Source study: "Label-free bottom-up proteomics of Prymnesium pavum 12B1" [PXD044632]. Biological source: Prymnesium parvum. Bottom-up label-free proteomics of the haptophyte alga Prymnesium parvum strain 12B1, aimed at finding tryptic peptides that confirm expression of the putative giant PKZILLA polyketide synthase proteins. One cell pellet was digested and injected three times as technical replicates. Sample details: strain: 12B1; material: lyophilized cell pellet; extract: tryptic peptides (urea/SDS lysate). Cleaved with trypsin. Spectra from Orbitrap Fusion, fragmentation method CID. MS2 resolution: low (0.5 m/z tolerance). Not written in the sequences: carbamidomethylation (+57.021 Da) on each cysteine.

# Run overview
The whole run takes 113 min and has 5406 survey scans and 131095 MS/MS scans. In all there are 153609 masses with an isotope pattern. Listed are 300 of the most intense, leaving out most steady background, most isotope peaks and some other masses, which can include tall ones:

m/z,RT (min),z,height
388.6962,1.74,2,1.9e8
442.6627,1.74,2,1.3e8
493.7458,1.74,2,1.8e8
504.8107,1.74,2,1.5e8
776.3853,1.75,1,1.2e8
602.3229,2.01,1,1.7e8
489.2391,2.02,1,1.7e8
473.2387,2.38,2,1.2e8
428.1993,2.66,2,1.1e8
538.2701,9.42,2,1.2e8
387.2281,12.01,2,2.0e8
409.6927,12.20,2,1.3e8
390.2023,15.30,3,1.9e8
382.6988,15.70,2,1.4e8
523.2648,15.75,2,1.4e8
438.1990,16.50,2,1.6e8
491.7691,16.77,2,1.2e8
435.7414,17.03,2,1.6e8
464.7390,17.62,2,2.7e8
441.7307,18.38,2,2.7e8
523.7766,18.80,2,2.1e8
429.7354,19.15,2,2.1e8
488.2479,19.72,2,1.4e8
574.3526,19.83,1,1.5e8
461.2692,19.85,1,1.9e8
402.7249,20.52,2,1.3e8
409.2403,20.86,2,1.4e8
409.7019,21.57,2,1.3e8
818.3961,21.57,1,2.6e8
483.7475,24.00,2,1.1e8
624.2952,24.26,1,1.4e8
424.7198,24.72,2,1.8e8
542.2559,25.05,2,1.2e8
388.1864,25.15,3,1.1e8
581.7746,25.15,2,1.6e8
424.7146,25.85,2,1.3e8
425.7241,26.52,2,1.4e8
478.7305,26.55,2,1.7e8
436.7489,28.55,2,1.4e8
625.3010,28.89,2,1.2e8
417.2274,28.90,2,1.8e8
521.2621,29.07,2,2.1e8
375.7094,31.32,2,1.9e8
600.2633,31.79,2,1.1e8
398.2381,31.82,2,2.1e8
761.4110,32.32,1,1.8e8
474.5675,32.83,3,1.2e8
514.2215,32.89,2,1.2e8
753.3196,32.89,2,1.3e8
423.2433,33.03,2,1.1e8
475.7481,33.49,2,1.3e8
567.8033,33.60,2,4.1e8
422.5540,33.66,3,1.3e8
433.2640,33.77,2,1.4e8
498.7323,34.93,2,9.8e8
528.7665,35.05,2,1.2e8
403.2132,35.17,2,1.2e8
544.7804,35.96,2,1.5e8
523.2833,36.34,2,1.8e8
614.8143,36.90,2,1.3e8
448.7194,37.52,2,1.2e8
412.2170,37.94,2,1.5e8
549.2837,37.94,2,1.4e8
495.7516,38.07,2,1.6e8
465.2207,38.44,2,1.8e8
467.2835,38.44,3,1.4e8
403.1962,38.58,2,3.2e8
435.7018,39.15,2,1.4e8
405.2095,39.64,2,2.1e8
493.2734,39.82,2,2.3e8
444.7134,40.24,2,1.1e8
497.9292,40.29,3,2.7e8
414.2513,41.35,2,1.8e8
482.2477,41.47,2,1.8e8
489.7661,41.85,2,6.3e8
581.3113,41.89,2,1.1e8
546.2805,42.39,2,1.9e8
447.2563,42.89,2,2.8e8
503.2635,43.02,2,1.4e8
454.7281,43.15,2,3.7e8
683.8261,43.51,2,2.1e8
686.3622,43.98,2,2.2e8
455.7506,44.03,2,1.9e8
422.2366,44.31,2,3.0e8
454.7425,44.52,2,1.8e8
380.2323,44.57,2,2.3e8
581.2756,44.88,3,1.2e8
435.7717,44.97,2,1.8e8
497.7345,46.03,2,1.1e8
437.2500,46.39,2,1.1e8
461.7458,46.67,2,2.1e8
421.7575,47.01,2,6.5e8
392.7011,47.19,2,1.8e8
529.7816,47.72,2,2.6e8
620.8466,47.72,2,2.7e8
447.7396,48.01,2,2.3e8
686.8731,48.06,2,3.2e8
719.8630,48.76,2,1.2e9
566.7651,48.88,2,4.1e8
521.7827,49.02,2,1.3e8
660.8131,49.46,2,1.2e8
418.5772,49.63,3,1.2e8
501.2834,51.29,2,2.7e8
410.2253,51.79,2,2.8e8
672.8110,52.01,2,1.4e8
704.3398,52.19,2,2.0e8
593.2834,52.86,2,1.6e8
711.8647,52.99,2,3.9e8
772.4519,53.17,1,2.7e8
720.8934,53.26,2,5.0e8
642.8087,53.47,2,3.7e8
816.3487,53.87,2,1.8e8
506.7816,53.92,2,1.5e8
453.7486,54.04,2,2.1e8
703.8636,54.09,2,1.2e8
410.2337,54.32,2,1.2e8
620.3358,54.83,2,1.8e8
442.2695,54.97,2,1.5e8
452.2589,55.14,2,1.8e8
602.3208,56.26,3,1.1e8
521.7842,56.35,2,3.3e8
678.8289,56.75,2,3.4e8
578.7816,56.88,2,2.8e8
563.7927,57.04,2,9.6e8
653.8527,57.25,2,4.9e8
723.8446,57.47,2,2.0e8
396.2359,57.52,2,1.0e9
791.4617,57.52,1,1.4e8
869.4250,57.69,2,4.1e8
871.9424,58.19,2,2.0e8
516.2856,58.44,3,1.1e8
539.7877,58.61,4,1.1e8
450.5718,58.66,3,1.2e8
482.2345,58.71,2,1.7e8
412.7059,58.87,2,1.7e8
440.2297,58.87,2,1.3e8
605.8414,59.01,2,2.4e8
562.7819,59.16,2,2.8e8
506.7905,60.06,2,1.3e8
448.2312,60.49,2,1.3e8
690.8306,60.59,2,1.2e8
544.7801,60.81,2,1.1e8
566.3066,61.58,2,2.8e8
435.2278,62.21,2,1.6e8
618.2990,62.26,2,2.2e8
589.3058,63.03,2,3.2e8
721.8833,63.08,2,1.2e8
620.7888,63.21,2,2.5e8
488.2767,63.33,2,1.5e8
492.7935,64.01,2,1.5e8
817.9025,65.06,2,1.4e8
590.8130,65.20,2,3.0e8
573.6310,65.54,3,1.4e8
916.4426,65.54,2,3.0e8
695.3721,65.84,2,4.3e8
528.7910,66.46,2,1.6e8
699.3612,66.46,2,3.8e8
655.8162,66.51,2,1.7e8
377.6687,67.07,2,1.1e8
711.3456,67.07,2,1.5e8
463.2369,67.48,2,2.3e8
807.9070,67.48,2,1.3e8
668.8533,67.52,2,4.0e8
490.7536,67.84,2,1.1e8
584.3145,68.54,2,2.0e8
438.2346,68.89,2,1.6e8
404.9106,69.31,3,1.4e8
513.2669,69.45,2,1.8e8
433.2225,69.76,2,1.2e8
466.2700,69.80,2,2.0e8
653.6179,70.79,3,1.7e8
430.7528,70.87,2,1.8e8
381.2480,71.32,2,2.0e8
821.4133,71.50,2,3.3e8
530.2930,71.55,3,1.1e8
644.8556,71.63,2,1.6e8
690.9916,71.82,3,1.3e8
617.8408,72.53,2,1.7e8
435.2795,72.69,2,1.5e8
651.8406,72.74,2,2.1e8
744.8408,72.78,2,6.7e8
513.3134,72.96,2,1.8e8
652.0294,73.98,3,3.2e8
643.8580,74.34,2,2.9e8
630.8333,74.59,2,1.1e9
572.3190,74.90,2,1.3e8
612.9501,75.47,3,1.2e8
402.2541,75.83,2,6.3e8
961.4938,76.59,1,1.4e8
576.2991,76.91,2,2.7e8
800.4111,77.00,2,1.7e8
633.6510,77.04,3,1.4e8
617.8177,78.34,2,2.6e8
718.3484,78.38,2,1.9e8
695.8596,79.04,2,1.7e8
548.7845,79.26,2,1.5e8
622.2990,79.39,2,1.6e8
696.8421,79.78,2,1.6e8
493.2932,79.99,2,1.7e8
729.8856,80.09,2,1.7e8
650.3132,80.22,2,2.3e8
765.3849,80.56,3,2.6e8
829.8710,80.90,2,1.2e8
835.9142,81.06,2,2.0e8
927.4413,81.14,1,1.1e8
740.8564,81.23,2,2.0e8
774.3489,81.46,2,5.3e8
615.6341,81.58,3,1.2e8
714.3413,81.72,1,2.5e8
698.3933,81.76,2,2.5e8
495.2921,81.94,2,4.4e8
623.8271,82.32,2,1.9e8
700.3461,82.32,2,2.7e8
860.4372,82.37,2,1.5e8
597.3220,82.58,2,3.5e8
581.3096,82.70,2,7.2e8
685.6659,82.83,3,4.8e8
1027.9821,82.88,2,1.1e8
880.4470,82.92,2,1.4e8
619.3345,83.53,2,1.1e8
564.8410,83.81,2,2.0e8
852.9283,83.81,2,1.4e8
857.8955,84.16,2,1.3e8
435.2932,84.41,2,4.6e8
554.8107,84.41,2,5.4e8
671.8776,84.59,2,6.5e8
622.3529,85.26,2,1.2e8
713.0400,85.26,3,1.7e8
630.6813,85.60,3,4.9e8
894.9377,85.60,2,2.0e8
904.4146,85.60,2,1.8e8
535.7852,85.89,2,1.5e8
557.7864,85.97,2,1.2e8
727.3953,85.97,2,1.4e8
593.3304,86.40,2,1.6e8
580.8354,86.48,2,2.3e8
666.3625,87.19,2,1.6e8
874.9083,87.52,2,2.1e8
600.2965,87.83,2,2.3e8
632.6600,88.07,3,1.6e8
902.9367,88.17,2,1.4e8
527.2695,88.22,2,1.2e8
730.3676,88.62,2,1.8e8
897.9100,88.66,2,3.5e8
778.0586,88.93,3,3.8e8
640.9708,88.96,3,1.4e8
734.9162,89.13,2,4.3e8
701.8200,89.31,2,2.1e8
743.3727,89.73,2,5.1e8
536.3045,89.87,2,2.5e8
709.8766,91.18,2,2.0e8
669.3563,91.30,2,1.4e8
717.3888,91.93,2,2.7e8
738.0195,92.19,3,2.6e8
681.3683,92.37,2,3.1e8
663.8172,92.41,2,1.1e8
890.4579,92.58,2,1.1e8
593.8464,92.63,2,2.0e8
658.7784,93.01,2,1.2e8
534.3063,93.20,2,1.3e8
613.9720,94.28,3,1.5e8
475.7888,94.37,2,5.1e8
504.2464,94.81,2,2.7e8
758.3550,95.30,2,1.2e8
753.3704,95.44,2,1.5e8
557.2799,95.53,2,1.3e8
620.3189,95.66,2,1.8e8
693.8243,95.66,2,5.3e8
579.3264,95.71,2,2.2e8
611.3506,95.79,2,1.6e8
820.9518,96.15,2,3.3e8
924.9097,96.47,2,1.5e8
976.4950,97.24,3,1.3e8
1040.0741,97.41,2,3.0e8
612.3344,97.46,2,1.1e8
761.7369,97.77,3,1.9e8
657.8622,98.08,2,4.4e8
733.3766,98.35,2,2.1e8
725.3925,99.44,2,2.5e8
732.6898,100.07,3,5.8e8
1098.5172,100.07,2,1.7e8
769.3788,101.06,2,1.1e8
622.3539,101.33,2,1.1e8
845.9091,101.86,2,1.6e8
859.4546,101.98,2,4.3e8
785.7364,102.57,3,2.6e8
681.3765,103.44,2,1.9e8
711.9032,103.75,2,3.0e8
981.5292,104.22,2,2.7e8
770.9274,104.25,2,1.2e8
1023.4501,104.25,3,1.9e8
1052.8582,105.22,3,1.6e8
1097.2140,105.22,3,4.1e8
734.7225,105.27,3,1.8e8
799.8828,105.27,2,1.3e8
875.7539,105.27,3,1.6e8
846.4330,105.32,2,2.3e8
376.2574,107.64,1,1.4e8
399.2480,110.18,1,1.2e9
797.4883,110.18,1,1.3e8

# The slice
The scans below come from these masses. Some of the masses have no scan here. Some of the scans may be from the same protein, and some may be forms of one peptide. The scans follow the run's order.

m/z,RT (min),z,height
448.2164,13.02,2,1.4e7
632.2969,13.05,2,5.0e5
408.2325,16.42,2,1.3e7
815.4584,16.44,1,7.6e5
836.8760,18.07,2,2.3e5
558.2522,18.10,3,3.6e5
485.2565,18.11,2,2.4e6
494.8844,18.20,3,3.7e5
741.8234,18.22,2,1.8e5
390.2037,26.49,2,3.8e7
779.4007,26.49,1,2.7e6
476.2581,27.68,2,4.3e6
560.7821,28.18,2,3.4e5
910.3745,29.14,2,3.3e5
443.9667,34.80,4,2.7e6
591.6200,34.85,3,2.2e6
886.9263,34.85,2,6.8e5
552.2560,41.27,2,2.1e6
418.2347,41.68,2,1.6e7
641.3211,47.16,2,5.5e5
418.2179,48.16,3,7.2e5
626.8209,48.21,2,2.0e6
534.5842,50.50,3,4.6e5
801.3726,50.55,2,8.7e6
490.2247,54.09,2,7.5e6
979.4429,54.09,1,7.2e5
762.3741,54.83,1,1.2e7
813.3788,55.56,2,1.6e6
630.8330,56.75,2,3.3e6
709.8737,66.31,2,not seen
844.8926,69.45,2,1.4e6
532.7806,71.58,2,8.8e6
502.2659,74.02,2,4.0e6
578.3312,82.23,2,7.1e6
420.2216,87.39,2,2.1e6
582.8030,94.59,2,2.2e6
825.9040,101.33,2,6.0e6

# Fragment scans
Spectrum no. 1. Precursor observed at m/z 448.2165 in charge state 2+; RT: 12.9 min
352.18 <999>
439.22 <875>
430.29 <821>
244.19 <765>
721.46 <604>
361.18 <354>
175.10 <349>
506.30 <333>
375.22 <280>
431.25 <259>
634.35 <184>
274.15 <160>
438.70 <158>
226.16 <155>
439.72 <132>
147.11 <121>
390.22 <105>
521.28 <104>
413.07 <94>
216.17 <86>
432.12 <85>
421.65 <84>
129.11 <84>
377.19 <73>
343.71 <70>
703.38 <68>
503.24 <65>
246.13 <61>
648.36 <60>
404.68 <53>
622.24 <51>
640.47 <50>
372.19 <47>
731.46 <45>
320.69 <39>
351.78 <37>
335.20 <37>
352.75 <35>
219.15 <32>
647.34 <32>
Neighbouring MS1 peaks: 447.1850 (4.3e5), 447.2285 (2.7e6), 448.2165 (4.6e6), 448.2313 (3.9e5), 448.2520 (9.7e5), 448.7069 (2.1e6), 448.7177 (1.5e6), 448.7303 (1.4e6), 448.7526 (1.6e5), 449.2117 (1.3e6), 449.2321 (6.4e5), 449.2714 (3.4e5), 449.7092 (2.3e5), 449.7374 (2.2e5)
Candidate sequences:
#1 SSSVLCSR	0.80
#2 SSSVCLSR	0.10
Two adjacent residues could be the other way round.
What each peak is (top candidate):
  721.46 y6
  404.68 y7 2+
  361.18 b4
  147.11 a2
  175.10 y1 or b2
  244.19 b3-H2O or y2-H2O
  634.35 y5 or b6
  439.22 precursor-H2O 2+

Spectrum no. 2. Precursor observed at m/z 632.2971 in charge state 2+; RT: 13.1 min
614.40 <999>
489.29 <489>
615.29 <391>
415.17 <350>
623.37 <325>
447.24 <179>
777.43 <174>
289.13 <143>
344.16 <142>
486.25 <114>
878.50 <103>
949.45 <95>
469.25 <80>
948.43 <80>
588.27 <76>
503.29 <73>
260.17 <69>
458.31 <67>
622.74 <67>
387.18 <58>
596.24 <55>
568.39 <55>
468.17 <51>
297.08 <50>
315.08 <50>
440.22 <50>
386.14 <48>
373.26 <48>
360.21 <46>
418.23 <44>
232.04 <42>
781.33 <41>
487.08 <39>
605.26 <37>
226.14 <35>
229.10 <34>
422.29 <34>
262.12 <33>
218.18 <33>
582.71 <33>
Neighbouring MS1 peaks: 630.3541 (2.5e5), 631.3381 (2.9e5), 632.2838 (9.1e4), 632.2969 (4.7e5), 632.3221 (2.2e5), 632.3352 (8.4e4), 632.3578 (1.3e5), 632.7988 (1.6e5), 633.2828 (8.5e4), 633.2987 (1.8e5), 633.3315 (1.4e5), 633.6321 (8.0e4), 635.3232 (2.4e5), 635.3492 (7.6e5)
Candidate sequences:
#1 ENAATGSSVSQGR	0.99
What each peak is:
  232.04 y2
  360.21 y3
  447.24 y4
  777.43 y8
  878.50 y9
  949.45 y10
  315.08 b3
  386.14 b4
  226.14 b2-H2O
  297.08 b3-H2O
  469.25 b5-H2O
  623.37 precursor-H2O 2+

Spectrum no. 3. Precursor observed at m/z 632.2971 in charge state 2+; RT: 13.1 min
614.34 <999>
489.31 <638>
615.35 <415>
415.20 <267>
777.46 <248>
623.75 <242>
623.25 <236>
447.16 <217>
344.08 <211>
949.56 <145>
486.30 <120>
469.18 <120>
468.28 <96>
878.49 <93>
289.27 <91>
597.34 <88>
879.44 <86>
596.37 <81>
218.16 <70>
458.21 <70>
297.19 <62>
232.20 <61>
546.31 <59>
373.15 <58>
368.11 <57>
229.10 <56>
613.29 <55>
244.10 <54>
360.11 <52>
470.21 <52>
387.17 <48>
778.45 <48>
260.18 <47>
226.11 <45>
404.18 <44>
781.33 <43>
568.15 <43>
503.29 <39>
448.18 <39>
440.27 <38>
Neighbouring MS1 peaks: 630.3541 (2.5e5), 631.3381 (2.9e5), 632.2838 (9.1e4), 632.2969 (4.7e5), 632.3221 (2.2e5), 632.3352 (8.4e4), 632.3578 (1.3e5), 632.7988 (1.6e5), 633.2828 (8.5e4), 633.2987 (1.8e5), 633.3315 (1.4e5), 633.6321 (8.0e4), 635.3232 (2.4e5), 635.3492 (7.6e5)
Same precursor as scan 2 and at about the same time. Recurring here: that scan's y2, y3, y4, y8, y9 and y10.
Candidate sequences:
#1 ENAATGSSVSQGR	0.99
What each peak is:
  232.20 y2
  360.11 y3
  447.16 y4
  546.31 y5
  777.46 y8
  878.49 y9
  949.56 y10
  244.10 b2
  226.11 b2-H2O
  297.19 b3-H2O
  368.11 b4-H2O
  469.18 b5-H2O
  613.29 b7-H2O
  614.34 b7-NH3
  623.25 precursor-H2O 2+
  448.18 y4 13C
  615.35 b7-NH3 13C
  778.45 y8 13C

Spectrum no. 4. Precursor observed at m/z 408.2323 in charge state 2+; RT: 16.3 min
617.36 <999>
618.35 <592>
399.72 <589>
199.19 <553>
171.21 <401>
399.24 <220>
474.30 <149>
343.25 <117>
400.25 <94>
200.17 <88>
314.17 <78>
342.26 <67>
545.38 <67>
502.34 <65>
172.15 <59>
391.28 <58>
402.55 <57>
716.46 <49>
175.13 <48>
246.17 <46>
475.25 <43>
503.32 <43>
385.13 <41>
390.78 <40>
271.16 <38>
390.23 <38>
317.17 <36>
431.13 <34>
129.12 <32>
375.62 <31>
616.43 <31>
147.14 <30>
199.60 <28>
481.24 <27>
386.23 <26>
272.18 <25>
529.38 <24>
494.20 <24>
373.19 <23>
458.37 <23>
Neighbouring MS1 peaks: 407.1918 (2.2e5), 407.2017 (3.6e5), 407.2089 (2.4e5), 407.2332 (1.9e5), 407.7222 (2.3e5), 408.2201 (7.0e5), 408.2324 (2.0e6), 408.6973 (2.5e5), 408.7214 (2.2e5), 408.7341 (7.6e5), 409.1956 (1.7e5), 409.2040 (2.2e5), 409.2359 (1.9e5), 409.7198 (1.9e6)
Candidate sequences:
#1 VVDAANVK	0.99
What each peak is:
  147.14 y1
  246.17 y2
  502.34 y5
  617.36 y6
  716.46 y7
  199.19 b2
  314.17 b3
  129.12 y1-H2O
  342.26 y3-H2O
  343.25 y3-NH3
  171.21 a2
  399.72 precursor-H2O 2+

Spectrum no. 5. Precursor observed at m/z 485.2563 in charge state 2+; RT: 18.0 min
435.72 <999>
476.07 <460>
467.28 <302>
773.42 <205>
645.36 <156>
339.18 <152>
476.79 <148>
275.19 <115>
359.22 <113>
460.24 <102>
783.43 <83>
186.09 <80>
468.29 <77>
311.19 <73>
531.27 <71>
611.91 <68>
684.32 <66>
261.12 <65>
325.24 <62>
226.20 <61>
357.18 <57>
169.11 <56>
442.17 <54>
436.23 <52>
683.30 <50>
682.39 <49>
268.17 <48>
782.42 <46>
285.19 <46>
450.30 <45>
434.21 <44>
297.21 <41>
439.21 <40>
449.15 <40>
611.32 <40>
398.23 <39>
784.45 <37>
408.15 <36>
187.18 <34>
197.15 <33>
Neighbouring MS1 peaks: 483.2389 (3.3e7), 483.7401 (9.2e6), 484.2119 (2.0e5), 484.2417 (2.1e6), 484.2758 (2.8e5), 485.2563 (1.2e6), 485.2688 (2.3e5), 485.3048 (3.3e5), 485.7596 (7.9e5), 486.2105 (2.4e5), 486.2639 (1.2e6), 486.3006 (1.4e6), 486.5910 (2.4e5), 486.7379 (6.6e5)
Candidate sequences:
#1 VPGANATPSR	0.99
What each peak is:
  359.22 y3
  460.24 y4
  531.27 y5
  645.36 y6
  773.42 y8
  435.72 y9 2+
  197.15 b2
  325.24 b4
  439.21 b5
  611.32 b7
  442.17 y4-H2O
  169.11 a2
  226.20 a3
  297.21 a4
  476.07 precursor-H2O 2+

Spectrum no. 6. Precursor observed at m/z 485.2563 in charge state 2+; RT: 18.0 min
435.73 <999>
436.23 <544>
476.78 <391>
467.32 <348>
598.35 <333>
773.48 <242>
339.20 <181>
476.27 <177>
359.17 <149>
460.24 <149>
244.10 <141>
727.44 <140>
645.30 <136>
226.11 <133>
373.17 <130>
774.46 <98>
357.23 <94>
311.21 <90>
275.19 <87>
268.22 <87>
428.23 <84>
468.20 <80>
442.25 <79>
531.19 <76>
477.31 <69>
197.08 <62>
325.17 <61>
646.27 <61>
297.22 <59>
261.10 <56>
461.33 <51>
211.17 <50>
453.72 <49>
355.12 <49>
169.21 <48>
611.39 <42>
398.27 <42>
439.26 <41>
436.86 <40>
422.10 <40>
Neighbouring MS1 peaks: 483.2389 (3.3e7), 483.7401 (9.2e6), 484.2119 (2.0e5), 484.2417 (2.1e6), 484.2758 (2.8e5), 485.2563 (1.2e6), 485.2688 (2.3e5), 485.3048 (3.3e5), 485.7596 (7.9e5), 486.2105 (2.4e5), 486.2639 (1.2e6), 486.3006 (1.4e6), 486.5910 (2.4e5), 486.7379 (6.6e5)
Same precursor as scan 5 and at about the same time. Shared peaks include that scan's b5, b7, y3, y4, y5, y6, y8 and y9 2+.
Candidate sequences:
#1 VPGANATPSR	0.99
What each peak is:
  359.17 y3
  460.24 y4
  531.19 y5
  645.30 y6
  773.48 y8
  435.73 y9 2+
  197.08 b2
  325.17 b4
  439.26 b5
  611.39 b7
  244.10 y2-H2O
  442.25 y4-H2O
  422.10 b5-NH3
  169.21 a2
  226.11 a3
  297.22 a4
  476.27 precursor-H2O 2+
  461.33 y4 13C
  646.27 y6 13C
  774.46 y8 13C

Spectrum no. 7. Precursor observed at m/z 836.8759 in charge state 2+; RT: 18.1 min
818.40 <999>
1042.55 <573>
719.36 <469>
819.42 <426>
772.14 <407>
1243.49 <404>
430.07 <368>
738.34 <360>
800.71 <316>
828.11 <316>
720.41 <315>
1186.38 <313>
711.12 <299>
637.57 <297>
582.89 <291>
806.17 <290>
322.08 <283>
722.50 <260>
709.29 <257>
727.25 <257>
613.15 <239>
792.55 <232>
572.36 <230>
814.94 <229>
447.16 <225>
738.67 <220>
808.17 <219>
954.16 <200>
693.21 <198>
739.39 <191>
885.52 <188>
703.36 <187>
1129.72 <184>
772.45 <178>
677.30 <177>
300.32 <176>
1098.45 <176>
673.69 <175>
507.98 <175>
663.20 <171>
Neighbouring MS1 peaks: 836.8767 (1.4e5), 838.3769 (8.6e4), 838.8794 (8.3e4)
Candidate sequences:
#1 AALGSSGSHADSSDGTPR	0.90
What each peak is:
  430.07 y4
  719.36 y7
  1042.55 y10
  1186.38 y12
  637.57 y13 2+
  709.29 y15 2+
  954.16 b11
  1243.49 b14
  792.55 y17-H2O 2+
  613.15 b8-H2O
  828.11 precursor-H2O 2+

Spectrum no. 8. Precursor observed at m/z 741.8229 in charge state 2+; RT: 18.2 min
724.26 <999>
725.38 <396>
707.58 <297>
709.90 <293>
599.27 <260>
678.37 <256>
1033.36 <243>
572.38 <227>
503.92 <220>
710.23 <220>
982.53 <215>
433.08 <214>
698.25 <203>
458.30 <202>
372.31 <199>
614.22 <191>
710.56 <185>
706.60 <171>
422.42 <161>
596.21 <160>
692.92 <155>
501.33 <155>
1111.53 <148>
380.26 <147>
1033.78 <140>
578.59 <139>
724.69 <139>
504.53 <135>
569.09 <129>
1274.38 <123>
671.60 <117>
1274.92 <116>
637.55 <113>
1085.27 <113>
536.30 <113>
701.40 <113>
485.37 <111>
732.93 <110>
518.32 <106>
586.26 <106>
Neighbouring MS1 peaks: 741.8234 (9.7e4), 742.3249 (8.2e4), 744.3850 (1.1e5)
Candidate sequences:
#1 AHYEQM(ox)ASVQM(ox)R	0.85
What each peak is:
  707.58 y6
  982.53 y8
  1111.53 y9
  706.60 y11 2+
  372.31 b3
  501.33 b4
  1033.36 b9
  732.93 precursor-H2O 2+

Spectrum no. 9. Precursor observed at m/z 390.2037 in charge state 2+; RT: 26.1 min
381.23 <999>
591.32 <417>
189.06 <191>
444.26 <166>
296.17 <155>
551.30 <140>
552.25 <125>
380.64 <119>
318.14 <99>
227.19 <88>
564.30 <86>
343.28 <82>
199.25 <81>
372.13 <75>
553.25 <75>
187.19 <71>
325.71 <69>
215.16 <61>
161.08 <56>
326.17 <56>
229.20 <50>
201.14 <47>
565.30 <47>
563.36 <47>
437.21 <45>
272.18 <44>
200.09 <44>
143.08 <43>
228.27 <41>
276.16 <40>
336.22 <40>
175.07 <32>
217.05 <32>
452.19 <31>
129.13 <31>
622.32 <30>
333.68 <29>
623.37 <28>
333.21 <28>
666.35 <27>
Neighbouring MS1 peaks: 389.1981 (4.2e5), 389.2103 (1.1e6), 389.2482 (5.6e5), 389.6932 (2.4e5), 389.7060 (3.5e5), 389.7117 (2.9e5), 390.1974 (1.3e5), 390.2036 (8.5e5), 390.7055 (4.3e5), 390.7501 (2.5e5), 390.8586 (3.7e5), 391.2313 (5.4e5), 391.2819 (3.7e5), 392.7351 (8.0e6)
Candidate sequences:
#1 STFTAPR	0.99
What each peak is:
  175.07 y1
  272.18 y2
  343.28 y3
  444.26 y4
  591.32 y5
  296.17 y5 2+
  189.06 b2
  336.22 b3
  437.21 b4
  326.17 y3-NH3
  318.14 b3-H2O
  161.08 a2
  381.23 precursor-H2O 2+

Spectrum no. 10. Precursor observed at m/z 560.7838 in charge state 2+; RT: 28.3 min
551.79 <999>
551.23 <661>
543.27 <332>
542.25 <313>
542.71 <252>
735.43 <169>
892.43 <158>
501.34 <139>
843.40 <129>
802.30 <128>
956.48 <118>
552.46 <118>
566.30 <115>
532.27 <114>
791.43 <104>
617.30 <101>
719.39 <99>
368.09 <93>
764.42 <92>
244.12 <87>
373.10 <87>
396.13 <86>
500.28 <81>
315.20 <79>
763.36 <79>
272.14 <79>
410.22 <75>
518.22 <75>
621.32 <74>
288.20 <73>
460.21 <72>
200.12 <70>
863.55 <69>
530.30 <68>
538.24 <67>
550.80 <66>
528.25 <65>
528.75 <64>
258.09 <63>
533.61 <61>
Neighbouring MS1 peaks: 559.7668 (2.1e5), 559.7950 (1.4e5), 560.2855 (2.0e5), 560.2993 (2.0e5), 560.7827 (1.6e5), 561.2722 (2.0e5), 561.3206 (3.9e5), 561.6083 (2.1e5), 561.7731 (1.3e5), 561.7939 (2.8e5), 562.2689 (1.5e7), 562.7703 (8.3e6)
Candidate sequences: unknown

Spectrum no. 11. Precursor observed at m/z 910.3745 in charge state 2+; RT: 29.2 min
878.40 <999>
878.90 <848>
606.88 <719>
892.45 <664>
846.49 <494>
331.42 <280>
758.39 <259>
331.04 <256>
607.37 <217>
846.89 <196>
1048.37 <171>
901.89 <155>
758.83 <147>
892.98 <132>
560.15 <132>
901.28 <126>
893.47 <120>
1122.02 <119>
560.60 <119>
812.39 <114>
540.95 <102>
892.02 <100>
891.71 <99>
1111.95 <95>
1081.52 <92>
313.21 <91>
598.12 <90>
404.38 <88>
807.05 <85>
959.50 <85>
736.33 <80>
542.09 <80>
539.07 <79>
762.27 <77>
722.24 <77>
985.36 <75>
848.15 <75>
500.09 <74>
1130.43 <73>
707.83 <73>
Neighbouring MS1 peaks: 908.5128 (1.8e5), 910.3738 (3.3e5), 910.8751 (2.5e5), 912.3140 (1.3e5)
Candidate sequences:
#1 (ac)-M(ox)DTSDNPTGAPDNDRR	0.90
What each peak is:
  331.42 y2
  560.15 y4
  606.88 y11 2+
  707.83 y13 2+
  758.39 y14 2+
  722.24 b6
  1048.37 b10
  313.21 y2-H2O
  1081.52 y10-NH3
  540.95 y10-H2O 2+
  807.05 y15-H2O 2+
  901.28 precursor-H2O 2+

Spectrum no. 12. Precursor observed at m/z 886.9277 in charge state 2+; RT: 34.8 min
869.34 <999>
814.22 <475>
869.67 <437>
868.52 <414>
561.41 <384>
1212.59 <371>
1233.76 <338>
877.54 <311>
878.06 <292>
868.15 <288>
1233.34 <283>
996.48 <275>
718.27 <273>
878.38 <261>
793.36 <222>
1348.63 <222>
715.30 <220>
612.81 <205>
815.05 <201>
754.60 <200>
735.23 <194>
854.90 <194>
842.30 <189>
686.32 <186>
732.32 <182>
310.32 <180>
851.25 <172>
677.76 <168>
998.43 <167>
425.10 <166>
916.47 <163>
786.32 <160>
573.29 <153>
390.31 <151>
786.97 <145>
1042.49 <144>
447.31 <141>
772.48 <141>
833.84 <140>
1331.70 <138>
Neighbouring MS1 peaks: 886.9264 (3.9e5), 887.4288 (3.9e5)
Candidate sequences:
#1 VTSHDSSTNGLINHYK	0.99
What each peak is:
  310.32 y2
  447.31 y3
  561.41 y4
  1233.76 y11
  1348.63 y12
  786.97 y14 2+
  425.10 b4
  1212.59 b12
  732.32 b14 2+
  814.22 b15 2+
  1042.49 y9-NH3
  1331.70 y12-NH3
  686.32 a7
  877.54 precursor-H2O 2+

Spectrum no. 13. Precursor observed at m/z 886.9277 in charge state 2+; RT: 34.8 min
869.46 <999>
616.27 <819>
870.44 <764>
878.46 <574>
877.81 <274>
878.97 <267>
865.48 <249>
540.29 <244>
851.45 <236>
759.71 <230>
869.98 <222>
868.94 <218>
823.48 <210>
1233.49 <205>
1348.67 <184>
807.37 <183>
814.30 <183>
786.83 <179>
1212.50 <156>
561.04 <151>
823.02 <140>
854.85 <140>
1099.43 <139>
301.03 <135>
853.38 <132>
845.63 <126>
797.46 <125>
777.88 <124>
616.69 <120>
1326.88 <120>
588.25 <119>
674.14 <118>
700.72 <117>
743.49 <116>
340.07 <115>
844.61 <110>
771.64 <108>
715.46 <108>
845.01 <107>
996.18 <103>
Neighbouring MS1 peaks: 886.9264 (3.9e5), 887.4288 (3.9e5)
The same precursor as scan 12 and at about the same time. Recurring here: that scan's b12, y4, y11, y12 and y14 2+.
Candidate sequences:
#1 VTSHDSSTNGLINHYK	0.99
What each peak is:
  561.04 y4
  674.14 y5
  844.61 y7
  1233.49 y11
  1348.67 y12
  743.49 y13 2+
  786.83 y14 2+
  540.29 b5
  1099.43 b11
  1212.50 b12
  877.81 precursor-H2O 2+

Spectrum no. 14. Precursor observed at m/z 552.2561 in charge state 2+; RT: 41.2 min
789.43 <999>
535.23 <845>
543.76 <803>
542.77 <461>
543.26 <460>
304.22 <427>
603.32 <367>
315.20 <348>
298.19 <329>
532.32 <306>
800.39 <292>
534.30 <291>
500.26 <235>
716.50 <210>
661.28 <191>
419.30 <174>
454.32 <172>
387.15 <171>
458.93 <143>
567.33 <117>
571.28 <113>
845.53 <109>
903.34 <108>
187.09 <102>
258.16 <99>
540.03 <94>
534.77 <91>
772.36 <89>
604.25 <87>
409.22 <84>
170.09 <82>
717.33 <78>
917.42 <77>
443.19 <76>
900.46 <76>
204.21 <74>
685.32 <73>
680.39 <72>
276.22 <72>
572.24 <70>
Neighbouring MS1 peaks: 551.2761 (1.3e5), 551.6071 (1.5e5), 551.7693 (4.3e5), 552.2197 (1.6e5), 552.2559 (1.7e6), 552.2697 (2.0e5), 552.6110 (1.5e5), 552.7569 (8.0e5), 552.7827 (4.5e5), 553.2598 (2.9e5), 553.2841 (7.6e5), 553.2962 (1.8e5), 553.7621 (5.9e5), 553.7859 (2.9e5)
Candidate sequences:
#1 WQQEIDER	0.99
What each peak is:
  304.22 y2
  419.30 y3
  532.32 y4
  661.28 y5
  789.43 y6
  917.42 y7
  315.20 b2
  443.19 b3
  572.24 b4
  685.32 b5
  800.39 b6
  900.46 y7-NH3
  298.19 b2-NH3
  772.36 y6-NH3 or a6
  542.77 precursor-H2O 2+

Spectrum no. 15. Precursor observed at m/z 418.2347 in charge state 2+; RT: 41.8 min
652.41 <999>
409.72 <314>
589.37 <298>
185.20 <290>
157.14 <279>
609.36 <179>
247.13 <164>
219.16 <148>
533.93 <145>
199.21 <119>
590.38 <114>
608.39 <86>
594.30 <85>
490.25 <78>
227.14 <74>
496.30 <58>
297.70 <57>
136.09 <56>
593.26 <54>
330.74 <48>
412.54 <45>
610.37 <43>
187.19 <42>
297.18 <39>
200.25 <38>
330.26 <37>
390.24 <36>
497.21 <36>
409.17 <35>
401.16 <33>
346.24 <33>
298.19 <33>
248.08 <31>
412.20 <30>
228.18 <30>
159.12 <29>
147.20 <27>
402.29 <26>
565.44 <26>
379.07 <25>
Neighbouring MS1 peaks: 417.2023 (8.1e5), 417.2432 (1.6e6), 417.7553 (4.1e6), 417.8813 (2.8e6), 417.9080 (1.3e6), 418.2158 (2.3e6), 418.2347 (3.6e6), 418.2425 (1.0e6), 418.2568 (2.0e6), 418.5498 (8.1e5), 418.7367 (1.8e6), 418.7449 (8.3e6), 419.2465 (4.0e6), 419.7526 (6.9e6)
Candidate sequences: not identified

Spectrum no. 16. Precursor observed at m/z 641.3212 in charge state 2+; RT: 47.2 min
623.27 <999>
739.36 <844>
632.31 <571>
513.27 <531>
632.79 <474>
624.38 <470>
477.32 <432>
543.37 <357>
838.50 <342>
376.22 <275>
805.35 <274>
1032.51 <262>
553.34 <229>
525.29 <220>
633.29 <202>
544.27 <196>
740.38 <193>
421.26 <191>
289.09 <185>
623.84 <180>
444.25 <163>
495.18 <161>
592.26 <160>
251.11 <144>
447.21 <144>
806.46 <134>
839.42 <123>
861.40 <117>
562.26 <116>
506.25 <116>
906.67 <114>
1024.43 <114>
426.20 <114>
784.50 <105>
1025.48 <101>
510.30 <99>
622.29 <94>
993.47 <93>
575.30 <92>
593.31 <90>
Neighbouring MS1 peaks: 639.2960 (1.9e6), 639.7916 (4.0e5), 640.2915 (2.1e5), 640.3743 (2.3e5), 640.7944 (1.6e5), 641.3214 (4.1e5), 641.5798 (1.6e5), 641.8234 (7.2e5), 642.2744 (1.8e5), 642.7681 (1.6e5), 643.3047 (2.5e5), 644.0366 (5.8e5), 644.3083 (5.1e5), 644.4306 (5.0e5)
Candidate sequences:
#1 ASVGEVVYTSNR	0.99
What each peak is:
  289.09 y2
  376.22 y3
  477.32 y4
  739.36 y6
  838.50 y7
  1024.43 y9
  562.26 y10 2+
  444.25 b5
  543.37 b6
  805.35 b8
  993.47 b10
  622.29 y5-H2O
  623.27 y5-NH3
  426.20 b5-H2O
  525.29 b6-H2O
  632.31 precursor-H2O 2+
  740.38 y6 13C
  806.46 b8 13C
  839.42 y7 13C

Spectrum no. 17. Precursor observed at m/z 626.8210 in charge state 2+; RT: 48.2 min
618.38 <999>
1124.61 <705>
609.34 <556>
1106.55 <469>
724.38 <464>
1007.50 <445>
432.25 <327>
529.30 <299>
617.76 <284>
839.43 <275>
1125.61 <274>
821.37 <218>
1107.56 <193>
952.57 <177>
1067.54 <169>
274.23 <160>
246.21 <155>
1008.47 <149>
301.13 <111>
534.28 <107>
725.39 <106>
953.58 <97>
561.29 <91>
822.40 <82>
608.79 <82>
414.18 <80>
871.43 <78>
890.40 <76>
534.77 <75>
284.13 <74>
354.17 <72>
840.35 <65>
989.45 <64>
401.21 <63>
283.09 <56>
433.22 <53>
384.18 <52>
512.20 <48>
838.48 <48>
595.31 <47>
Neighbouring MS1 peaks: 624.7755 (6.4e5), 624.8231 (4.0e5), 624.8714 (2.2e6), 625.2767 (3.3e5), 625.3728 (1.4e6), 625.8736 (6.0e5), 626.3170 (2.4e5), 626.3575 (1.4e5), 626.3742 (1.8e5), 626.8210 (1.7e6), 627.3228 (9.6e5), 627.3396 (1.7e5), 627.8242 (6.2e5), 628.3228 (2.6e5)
Candidate sequences:
#1 KGDIDYESVVK	0.99
What each peak is:
  246.21 y2
  432.25 y4
  561.29 y5
  724.38 y6
  839.43 y7
  952.57 y8
  1067.54 y9
  534.28 y9 2+
  1124.61 y10
  301.13 b3
  414.18 b4
  529.30 b5
  821.37 b7
  1007.50 b9
  1106.55 b10
  283.09 b3-H2O
  284.13 b3-NH3
  512.20 b5-NH3
  890.40 b8-H2O
  989.45 b9-H2O
  617.76 precursor-H2O 2+
  433.22 y4 13C
  725.39 y6 13C
  840.35 y7 13C
  953.58 y8 13C
  1008.47 b9 13C
  1125.61 y10 13C

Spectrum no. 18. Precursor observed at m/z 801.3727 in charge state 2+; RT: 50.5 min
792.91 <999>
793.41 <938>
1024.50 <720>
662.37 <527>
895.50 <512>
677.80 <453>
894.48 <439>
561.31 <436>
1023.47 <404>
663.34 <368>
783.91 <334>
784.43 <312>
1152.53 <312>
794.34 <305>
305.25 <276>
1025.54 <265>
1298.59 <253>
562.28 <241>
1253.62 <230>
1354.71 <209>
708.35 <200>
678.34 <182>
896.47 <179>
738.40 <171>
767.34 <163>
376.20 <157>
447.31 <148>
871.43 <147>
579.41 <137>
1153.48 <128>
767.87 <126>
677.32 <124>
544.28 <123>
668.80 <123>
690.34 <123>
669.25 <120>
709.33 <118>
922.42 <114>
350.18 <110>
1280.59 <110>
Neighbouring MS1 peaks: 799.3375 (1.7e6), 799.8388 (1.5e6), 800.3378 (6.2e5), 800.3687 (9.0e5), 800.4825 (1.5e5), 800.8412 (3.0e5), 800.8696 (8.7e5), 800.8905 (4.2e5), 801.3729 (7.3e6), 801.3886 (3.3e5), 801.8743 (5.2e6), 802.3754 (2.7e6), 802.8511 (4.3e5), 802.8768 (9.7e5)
Candidate sequences:
#1 TFTTQETMTNAASAK	0.99
What each peak is:
  305.25 y3
  376.20 y4
  447.31 y5
  561.31 y6
  662.37 y7
  793.41 y8
  894.48 y9
  1023.47 y10
  677.80 y13 2+
  350.18 b3
  579.41 b5
  708.35 b6
  544.28 y6-NH3
  690.34 b6-H2O
  922.42 b8-H2O
  1280.59 b12-NH3
  709.33 b6 13C
  794.34 y8 13C

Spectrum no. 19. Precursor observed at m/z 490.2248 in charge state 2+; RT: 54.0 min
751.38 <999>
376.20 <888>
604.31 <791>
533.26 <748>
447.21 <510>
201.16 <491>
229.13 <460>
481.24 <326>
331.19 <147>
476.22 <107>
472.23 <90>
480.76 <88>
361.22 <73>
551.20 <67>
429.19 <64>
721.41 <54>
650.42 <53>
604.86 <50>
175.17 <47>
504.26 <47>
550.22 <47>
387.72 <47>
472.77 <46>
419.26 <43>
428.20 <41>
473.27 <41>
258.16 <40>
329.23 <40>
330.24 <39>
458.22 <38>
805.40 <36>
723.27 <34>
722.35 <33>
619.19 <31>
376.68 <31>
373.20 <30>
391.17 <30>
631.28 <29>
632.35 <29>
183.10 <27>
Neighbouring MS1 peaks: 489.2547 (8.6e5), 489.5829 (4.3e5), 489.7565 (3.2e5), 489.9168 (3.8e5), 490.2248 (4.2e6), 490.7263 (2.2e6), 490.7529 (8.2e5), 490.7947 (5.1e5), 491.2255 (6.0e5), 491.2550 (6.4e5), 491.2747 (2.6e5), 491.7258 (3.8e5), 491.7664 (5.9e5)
Candidate sequences:
#1 DLFAGDGER	0.99
What each peak is:
  175.17 y1
  361.22 y3
  476.22 y4
  533.26 y5
  604.31 y6
  751.38 y7
  229.13 b2
  376.20 b3
  447.21 b4
  504.26 b5
  619.19 b6
  805.40 b8
  458.22 y4-H2O
  429.19 b4-H2O
  201.16 a2
  419.26 a4
  481.24 precursor-H2O 2+

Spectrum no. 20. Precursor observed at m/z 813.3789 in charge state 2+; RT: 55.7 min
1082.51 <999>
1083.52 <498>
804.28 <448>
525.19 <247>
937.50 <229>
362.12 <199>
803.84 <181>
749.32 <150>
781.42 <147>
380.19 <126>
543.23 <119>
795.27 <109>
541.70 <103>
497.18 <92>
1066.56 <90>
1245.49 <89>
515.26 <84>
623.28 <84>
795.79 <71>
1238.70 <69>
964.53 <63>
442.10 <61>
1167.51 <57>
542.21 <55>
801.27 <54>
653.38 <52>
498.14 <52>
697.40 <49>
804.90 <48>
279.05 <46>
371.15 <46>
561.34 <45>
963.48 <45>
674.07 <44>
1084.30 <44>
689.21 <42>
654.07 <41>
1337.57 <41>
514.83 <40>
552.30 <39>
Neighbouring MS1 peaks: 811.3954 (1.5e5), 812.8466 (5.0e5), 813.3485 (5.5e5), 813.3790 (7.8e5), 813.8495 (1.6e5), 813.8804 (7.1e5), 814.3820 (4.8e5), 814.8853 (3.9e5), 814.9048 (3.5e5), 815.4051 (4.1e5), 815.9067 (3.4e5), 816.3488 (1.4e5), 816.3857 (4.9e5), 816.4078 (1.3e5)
Candidate sequences:
#1 QCVATEGVQTDYVR	0.99
What each peak is:
  552.30 y4
  653.38 y5
  781.42 y6
  937.50 y8
  1066.56 y9
  1167.51 y10
  1238.70 y11
  1337.57 y12
  749.32 y13 2+
  689.21 b6
  371.15 b3-NH3
  442.10 b4-NH3
  542.21 b5-H2O
  543.23 b5-NH3
  804.28 precursor-H2O 2+

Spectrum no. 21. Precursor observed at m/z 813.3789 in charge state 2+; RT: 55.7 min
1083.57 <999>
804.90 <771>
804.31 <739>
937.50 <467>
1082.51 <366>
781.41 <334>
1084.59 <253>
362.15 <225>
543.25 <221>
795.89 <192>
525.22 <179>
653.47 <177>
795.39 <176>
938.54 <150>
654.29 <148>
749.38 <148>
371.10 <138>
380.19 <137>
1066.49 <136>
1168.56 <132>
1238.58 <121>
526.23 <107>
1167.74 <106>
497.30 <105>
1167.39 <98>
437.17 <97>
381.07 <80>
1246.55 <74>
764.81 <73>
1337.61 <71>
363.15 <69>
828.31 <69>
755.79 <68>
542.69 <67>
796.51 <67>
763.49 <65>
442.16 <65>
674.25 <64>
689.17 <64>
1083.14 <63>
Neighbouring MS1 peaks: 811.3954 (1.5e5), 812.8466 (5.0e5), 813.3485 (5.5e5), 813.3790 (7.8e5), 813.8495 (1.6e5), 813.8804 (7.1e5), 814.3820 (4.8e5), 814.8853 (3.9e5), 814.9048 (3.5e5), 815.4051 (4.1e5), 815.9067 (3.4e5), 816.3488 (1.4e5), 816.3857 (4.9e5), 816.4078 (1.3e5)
Same precursor as scan 20 and at about the same time. The peaks in common include scan 20's y5, y6, y8, y9, y10, y11, y12 and y13 2+.
Candidate sequences:
#1 QCVATEGVQTDYVR	0.99
What each peak is:
  437.17 y3
  653.47 y5
  781.41 y6
  937.50 y8
  1066.49 y9
  1167.74 y10
  1238.58 y11
  1337.61 y12
  749.38 y13 2+
  689.17 b6
  763.49 y6-H2O
  371.10 b3-NH3
  442.16 b4-NH3
  543.25 b5-NH3
  828.31 b8-NH3
  804.31 precursor-H2O 2+
  938.54 y8 13C

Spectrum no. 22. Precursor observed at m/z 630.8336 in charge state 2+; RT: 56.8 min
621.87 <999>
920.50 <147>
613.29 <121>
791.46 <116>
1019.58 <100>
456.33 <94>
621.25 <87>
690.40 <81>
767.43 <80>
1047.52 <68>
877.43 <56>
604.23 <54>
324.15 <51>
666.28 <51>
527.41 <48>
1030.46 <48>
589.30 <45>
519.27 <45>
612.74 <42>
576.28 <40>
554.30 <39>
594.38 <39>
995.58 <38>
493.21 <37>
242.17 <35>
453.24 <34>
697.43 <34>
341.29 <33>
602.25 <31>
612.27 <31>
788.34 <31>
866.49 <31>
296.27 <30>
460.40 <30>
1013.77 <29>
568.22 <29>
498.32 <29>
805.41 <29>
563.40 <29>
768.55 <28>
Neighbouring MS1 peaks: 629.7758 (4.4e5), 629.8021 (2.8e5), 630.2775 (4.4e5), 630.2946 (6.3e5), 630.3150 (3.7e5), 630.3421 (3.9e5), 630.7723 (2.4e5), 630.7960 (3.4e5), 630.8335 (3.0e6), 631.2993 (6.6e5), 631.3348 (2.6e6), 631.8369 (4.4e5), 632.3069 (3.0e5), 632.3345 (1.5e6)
Candidate sequences:
#1 QLVETTEELAK	0.99
What each peak is:
  460.40 y4
  589.30 y5
  690.40 y6
  791.46 y7
  920.50 y8
  1019.58 y9
  242.17 b2
  341.29 b3
  324.15 b3-NH3
  453.24 b4-NH3
  554.30 b5-NH3
  621.87 precursor-H2O 2+

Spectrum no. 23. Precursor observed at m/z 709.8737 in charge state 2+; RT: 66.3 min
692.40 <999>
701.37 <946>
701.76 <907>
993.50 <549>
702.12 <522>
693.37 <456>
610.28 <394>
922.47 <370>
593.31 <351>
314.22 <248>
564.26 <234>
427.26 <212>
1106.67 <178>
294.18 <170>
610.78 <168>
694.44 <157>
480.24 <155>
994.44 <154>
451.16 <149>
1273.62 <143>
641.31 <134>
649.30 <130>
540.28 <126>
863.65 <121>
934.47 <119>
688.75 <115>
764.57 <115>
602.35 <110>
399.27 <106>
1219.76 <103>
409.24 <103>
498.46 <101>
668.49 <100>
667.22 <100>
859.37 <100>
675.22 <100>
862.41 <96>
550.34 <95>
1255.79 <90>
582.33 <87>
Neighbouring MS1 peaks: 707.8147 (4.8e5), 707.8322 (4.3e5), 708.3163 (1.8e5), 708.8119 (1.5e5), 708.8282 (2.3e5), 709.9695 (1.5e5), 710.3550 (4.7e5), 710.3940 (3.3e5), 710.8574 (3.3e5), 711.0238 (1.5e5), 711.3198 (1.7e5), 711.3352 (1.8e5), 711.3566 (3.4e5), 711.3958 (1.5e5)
Candidate sequences: no reliable match

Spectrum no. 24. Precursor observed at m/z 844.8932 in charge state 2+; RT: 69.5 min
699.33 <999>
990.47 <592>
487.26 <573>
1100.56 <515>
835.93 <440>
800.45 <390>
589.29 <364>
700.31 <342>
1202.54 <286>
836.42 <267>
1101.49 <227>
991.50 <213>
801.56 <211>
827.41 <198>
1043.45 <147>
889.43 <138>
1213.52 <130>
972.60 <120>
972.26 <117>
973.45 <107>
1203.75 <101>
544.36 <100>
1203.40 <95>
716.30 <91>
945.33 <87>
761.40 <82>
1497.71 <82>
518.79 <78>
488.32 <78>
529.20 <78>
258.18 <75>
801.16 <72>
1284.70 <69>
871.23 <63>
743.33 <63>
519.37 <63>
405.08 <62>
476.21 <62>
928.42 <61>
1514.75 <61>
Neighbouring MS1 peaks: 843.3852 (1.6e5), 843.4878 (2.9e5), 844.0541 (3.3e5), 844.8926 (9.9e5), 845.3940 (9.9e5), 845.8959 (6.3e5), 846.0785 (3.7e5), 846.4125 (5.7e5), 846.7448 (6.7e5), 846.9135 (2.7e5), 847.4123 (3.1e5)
Candidate sequences:
#1 ADAFALGDQTPDPSQR	0.99
What each peak is:
  487.26 y4
  699.33 y6
  800.45 y7
  928.42 y8
  1043.45 y9
  1100.56 y10
  1213.52 y11
  1284.70 y12
  716.30 y13 2+
  258.18 b3
  405.08 b4
  476.21 b5
  589.29 b6
  761.40 b8
  889.43 b9
  990.47 b10
  1202.54 b12
  1514.75 b15
  743.33 b8-H2O
  1497.71 b15-NH3
  835.93 precursor-H2O 2+
  488.32 y4 13C
  700.31 y6 13C
  991.50 b10 13C
  1101.49 y10 13C
  1203.40 b12 13C

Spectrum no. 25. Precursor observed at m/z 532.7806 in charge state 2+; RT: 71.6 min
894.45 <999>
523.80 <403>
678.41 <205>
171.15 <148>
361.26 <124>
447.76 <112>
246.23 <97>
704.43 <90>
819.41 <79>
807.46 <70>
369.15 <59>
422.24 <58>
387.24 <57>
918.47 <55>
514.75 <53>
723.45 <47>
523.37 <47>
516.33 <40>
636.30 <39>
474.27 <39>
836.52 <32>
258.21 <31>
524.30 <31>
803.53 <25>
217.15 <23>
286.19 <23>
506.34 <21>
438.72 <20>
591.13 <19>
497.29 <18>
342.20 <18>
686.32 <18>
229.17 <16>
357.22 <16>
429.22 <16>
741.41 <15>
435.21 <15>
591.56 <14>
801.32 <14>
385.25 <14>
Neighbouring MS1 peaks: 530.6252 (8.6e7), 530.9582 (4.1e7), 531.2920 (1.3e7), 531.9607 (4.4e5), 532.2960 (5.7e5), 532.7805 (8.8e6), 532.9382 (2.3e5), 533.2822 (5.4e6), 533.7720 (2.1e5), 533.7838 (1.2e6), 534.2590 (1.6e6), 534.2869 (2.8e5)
Candidate sequences:
#1 AVSEFGIDVK	0.99
What each peak is:
  246.23 y2
  361.26 y3
  474.27 y4
  678.41 y6
  807.46 y7
  894.45 y8
  447.76 y8 2+
  171.15 b2
  258.21 b3
  387.24 b4
  704.43 b7
  819.41 b8
  918.47 b9
  369.15 b4-H2O
  516.33 b5-H2O
  506.34 a5
  523.80 precursor-H2O 2+

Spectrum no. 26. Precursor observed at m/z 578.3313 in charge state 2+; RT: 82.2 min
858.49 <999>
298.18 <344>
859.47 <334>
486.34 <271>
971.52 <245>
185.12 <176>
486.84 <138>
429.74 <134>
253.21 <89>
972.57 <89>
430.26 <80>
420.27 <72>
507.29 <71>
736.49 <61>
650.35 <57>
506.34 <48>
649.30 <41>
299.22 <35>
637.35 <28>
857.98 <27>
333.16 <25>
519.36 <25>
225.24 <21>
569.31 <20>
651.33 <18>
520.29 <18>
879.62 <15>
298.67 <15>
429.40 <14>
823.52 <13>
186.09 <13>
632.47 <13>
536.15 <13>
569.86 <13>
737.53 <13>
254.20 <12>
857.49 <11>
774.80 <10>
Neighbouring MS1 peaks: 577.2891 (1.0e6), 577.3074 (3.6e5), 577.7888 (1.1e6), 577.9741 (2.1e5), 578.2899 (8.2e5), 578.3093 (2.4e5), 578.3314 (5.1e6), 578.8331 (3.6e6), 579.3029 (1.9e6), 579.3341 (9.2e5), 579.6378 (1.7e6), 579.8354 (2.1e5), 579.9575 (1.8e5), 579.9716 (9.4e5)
Candidate sequences:
#1 AILPELVSADK	0.99
What each peak is:
  333.16 y3
  420.27 y4
  519.36 y5
  858.49 y8
  429.74 y8 2+
  971.52 y9
  486.34 y9 2+
  185.12 b2
  298.18 b3
  637.35 b6
  736.49 b7
  823.52 b8
  506.34 b5-H2O
  507.29 b5-NH3
  737.53 b7 13C
  859.47 y8 13C
  972.57 y9 13C

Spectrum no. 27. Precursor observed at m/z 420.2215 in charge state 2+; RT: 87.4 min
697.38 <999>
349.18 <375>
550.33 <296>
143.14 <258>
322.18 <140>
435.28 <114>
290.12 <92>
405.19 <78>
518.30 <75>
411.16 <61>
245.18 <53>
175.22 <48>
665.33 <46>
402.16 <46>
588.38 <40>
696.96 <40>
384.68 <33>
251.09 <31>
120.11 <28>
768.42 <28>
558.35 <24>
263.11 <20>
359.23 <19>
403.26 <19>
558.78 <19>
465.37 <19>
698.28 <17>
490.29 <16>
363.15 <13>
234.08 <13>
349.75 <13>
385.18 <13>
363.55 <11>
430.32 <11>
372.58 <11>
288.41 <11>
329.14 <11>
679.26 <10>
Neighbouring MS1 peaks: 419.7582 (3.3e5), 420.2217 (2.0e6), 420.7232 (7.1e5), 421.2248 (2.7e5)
Candidate sequences:
#1 AAFDLFR	0.99
What each peak is:
  175.22 y1
  322.18 y2
  435.28 y3
  550.33 y4
  697.38 y5
  349.18 y5 2+
  768.42 y6
  384.68 y6 2+
  143.14 b2
  290.12 b3
  405.19 b4
  518.30 b5
  665.33 b6
  411.16 precursor-H2O 2+
  120.11 immonium F
  698.28 y5 13C

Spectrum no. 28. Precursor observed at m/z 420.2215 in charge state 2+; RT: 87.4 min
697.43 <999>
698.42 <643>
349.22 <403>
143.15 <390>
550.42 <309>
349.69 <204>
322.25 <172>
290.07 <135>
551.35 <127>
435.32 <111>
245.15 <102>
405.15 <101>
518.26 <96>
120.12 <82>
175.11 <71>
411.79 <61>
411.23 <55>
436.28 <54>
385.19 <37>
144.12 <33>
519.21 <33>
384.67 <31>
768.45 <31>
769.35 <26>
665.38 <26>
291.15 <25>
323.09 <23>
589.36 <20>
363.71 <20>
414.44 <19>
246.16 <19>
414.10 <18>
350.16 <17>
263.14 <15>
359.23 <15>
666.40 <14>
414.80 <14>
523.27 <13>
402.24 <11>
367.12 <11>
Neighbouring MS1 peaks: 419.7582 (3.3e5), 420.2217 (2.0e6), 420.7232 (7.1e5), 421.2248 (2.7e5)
The same precursor as scan 27 and at about the same time. The peaks in common include scan 27's y1, y2, y3, y4, y5, y5 2+, y6 and y6 2+.
Candidate sequences:
#1 AAFDLFR	0.99
What each peak is:
  175.11 y1
  322.25 y2
  435.32 y3
  550.42 y4
  697.43 y5
  349.22 y5 2+
  768.45 y6
  384.67 y6 2+
  143.15 b2
  290.07 b3
  405.15 b4
  518.26 b5
  665.38 b6
  411.23 precursor-H2O 2+
  120.12 immonium F
  519.21 b5 13C
  551.35 y4 13C
  666.40 b6 13C

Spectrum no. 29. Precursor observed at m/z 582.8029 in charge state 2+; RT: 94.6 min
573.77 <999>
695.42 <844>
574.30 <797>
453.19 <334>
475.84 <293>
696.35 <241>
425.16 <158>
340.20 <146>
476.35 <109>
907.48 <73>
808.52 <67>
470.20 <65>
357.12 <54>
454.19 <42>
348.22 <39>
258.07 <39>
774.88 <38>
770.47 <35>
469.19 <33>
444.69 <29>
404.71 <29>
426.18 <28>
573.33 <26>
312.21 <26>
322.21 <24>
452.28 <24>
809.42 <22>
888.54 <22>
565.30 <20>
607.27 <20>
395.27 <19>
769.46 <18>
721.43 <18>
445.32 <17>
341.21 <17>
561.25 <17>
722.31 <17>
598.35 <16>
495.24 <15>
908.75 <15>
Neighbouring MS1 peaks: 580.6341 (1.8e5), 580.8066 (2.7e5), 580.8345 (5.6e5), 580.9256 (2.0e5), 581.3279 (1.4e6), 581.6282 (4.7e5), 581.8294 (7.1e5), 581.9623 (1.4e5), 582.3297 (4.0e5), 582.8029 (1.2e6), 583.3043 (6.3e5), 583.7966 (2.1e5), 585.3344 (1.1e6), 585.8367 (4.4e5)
Candidate sequences:
#1 QEVLPEFFR	0.99
What each peak is:
  322.21 y2
  469.19 y3
  695.42 y5
  348.22 y5 2+
  808.52 y6
  404.71 y6 2+
  907.48 y7
  258.07 b2
  357.12 b3
  470.20 b4
  696.35 b6
  340.20 b3-NH3
  453.19 b4-NH3
  573.77 precursor-H2O 2+
  809.42 y6 13C

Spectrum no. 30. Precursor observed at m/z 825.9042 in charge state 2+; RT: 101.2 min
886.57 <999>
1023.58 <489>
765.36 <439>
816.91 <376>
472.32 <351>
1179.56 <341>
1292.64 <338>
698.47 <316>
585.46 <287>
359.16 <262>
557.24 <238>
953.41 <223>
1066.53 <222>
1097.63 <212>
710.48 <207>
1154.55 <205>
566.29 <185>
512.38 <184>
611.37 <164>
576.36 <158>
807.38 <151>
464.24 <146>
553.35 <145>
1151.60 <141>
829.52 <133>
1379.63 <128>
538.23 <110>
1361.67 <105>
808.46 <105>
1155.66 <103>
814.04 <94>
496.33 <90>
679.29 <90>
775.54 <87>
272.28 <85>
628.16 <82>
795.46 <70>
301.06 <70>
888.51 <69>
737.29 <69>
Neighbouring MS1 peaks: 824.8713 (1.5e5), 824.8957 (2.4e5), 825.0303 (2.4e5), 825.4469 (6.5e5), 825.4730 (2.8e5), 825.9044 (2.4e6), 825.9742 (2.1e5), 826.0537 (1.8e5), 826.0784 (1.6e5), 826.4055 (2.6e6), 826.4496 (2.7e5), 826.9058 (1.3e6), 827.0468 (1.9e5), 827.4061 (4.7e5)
Candidate sequences: unidentified

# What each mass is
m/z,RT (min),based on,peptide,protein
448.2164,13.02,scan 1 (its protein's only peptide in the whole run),SSSVLCSR (uncertain),"Uncharacterized protein (A0AB34JH53), if the peptide is right (rests on one peptide)"
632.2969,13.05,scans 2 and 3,ENAATGSSVSQGR,CSD domain-containing protein (A0AB34JN04)
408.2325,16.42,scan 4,VVDAANVK,Glucose-6-phosphate isomerase (A0AB34JAH5)
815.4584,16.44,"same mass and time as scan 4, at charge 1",VVDAANVK,Glucose-6-phosphate isomerase (A0AB34JAH5)
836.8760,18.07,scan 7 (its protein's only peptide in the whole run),AALGSSGSHADSSDGTPR,UDENN domain-containing protein (A0AB34K6M2) (rests on one peptide)
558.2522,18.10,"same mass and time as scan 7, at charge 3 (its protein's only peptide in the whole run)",AALGSSGSHADSSDGTPR,UDENN domain-containing protein (A0AB34K6M2) (rests on one peptide)
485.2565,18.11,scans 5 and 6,VPGANATPSR,TOG domain-containing protein (A0AB34JNA8)
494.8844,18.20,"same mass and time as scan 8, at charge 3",AHYEQM(ox)ASVQM(ox)R,Glucose-6-phosphate isomerase (A0AB34JAH5)
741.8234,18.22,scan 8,AHYEQM(ox)ASVQM(ox)R,Glucose-6-phosphate isomerase (A0AB34JAH5)
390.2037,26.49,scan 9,STFTAPR,TOG domain-containing protein (A0AB34JNA8)
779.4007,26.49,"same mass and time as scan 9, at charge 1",STFTAPR,TOG domain-containing protein (A0AB34JNA8)
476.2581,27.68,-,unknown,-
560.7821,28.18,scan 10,unknown,-
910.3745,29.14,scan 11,(ac)-M(ox)DTSDNPTGAPDNDRR,AAA+ ATPase domain-containing protein (A0AB34JUY0)
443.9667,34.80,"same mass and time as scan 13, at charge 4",VTSHDSSTNGLINHYK,Glucose-6-phosphate isomerase (A0AB34JAH5)
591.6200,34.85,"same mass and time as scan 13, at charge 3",VTSHDSSTNGLINHYK,Glucose-6-phosphate isomerase (A0AB34JAH5)
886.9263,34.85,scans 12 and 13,VTSHDSSTNGLINHYK,Glucose-6-phosphate isomerase (A0AB34JAH5)
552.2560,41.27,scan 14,WQQEIDER,TOG domain-containing protein (A0AB34JNA8)
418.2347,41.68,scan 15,unknown,-
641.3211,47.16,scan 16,ASVGEVVYTSNR,CSD domain-containing protein (A0AB34JN04)
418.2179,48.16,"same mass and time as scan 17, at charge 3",KGDIDYESVVK,AAA+ ATPase domain-containing protein (A0AB34JUY0)
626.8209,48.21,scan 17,KGDIDYESVVK,AAA+ ATPase domain-containing protein (A0AB34JUY0)
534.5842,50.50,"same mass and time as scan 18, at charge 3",TFTTQETMTNAASAK,Glucose-6-phosphate isomerase (A0AB34JAH5)
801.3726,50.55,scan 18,TFTTQETMTNAASAK,Glucose-6-phosphate isomerase (A0AB34JAH5)
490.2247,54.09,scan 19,DLFAGDGER,Glucose-6-phosphate isomerase (A0AB34JAH5)
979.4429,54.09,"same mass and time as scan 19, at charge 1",DLFAGDGER,Glucose-6-phosphate isomerase (A0AB34JAH5)
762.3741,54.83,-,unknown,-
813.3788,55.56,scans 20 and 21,QCVATEGVQTDYVR,TOG domain-containing protein (A0AB34JNA8)
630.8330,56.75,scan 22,QLVETTEELAK,TOG domain-containing protein (A0AB34JNA8)
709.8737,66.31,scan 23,unknown,-
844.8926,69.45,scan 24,ADAFALGDQTPDPSQR,TOG domain-containing protein (A0AB34JNA8)
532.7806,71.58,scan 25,AVSEFGIDVK,Glucose-6-phosphate isomerase (A0AB34JAH5)
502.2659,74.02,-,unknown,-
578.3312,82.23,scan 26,AILPELVSADK,Glucose-6-phosphate isomerase (A0AB34JAH5)
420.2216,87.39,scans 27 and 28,AAFDLFR,Glutathione peroxidase (A0AB34JUC6)
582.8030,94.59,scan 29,QEVLPEFFR,TOG domain-containing protein (A0AB34JNA8)
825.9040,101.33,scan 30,unknown,-

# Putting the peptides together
- Scans 2, 3 and 16: 2 peptides of CSD domain-containing protein (AB1Y20_017748, A0AB34JN04). These scans cover residues 301-313 and 587-598 of its 1046 residues.
- Scans 4, 8, 12, 13, 18, 19, 25 and 26: 7 peptides of Glucose-6-phosphate isomerase (AB1Y20_002933, A0AB34JAH5). These scans cover residues 32-52, 83-90, 224-238, 264-273 and 534-560 of its 578 residues.
- Scans 5, 6, 9, 14, 20, 21, 22, 24 and 29: 7 peptides of TOG domain-containing protein (AB1Y20_017393, A0AB34JNA8). These scans cover residues 62-68, 111-126, 292-301, 501-508, 911-933 and 949-959 of its 1422 residues.
- Scans 11 and 17: 2 peptides of AAA+ ATPase domain-containing protein (AB1Y20_019606, A0AB34JUY0). These scans cover residues 1-16 and 334-344 of its 400 residues.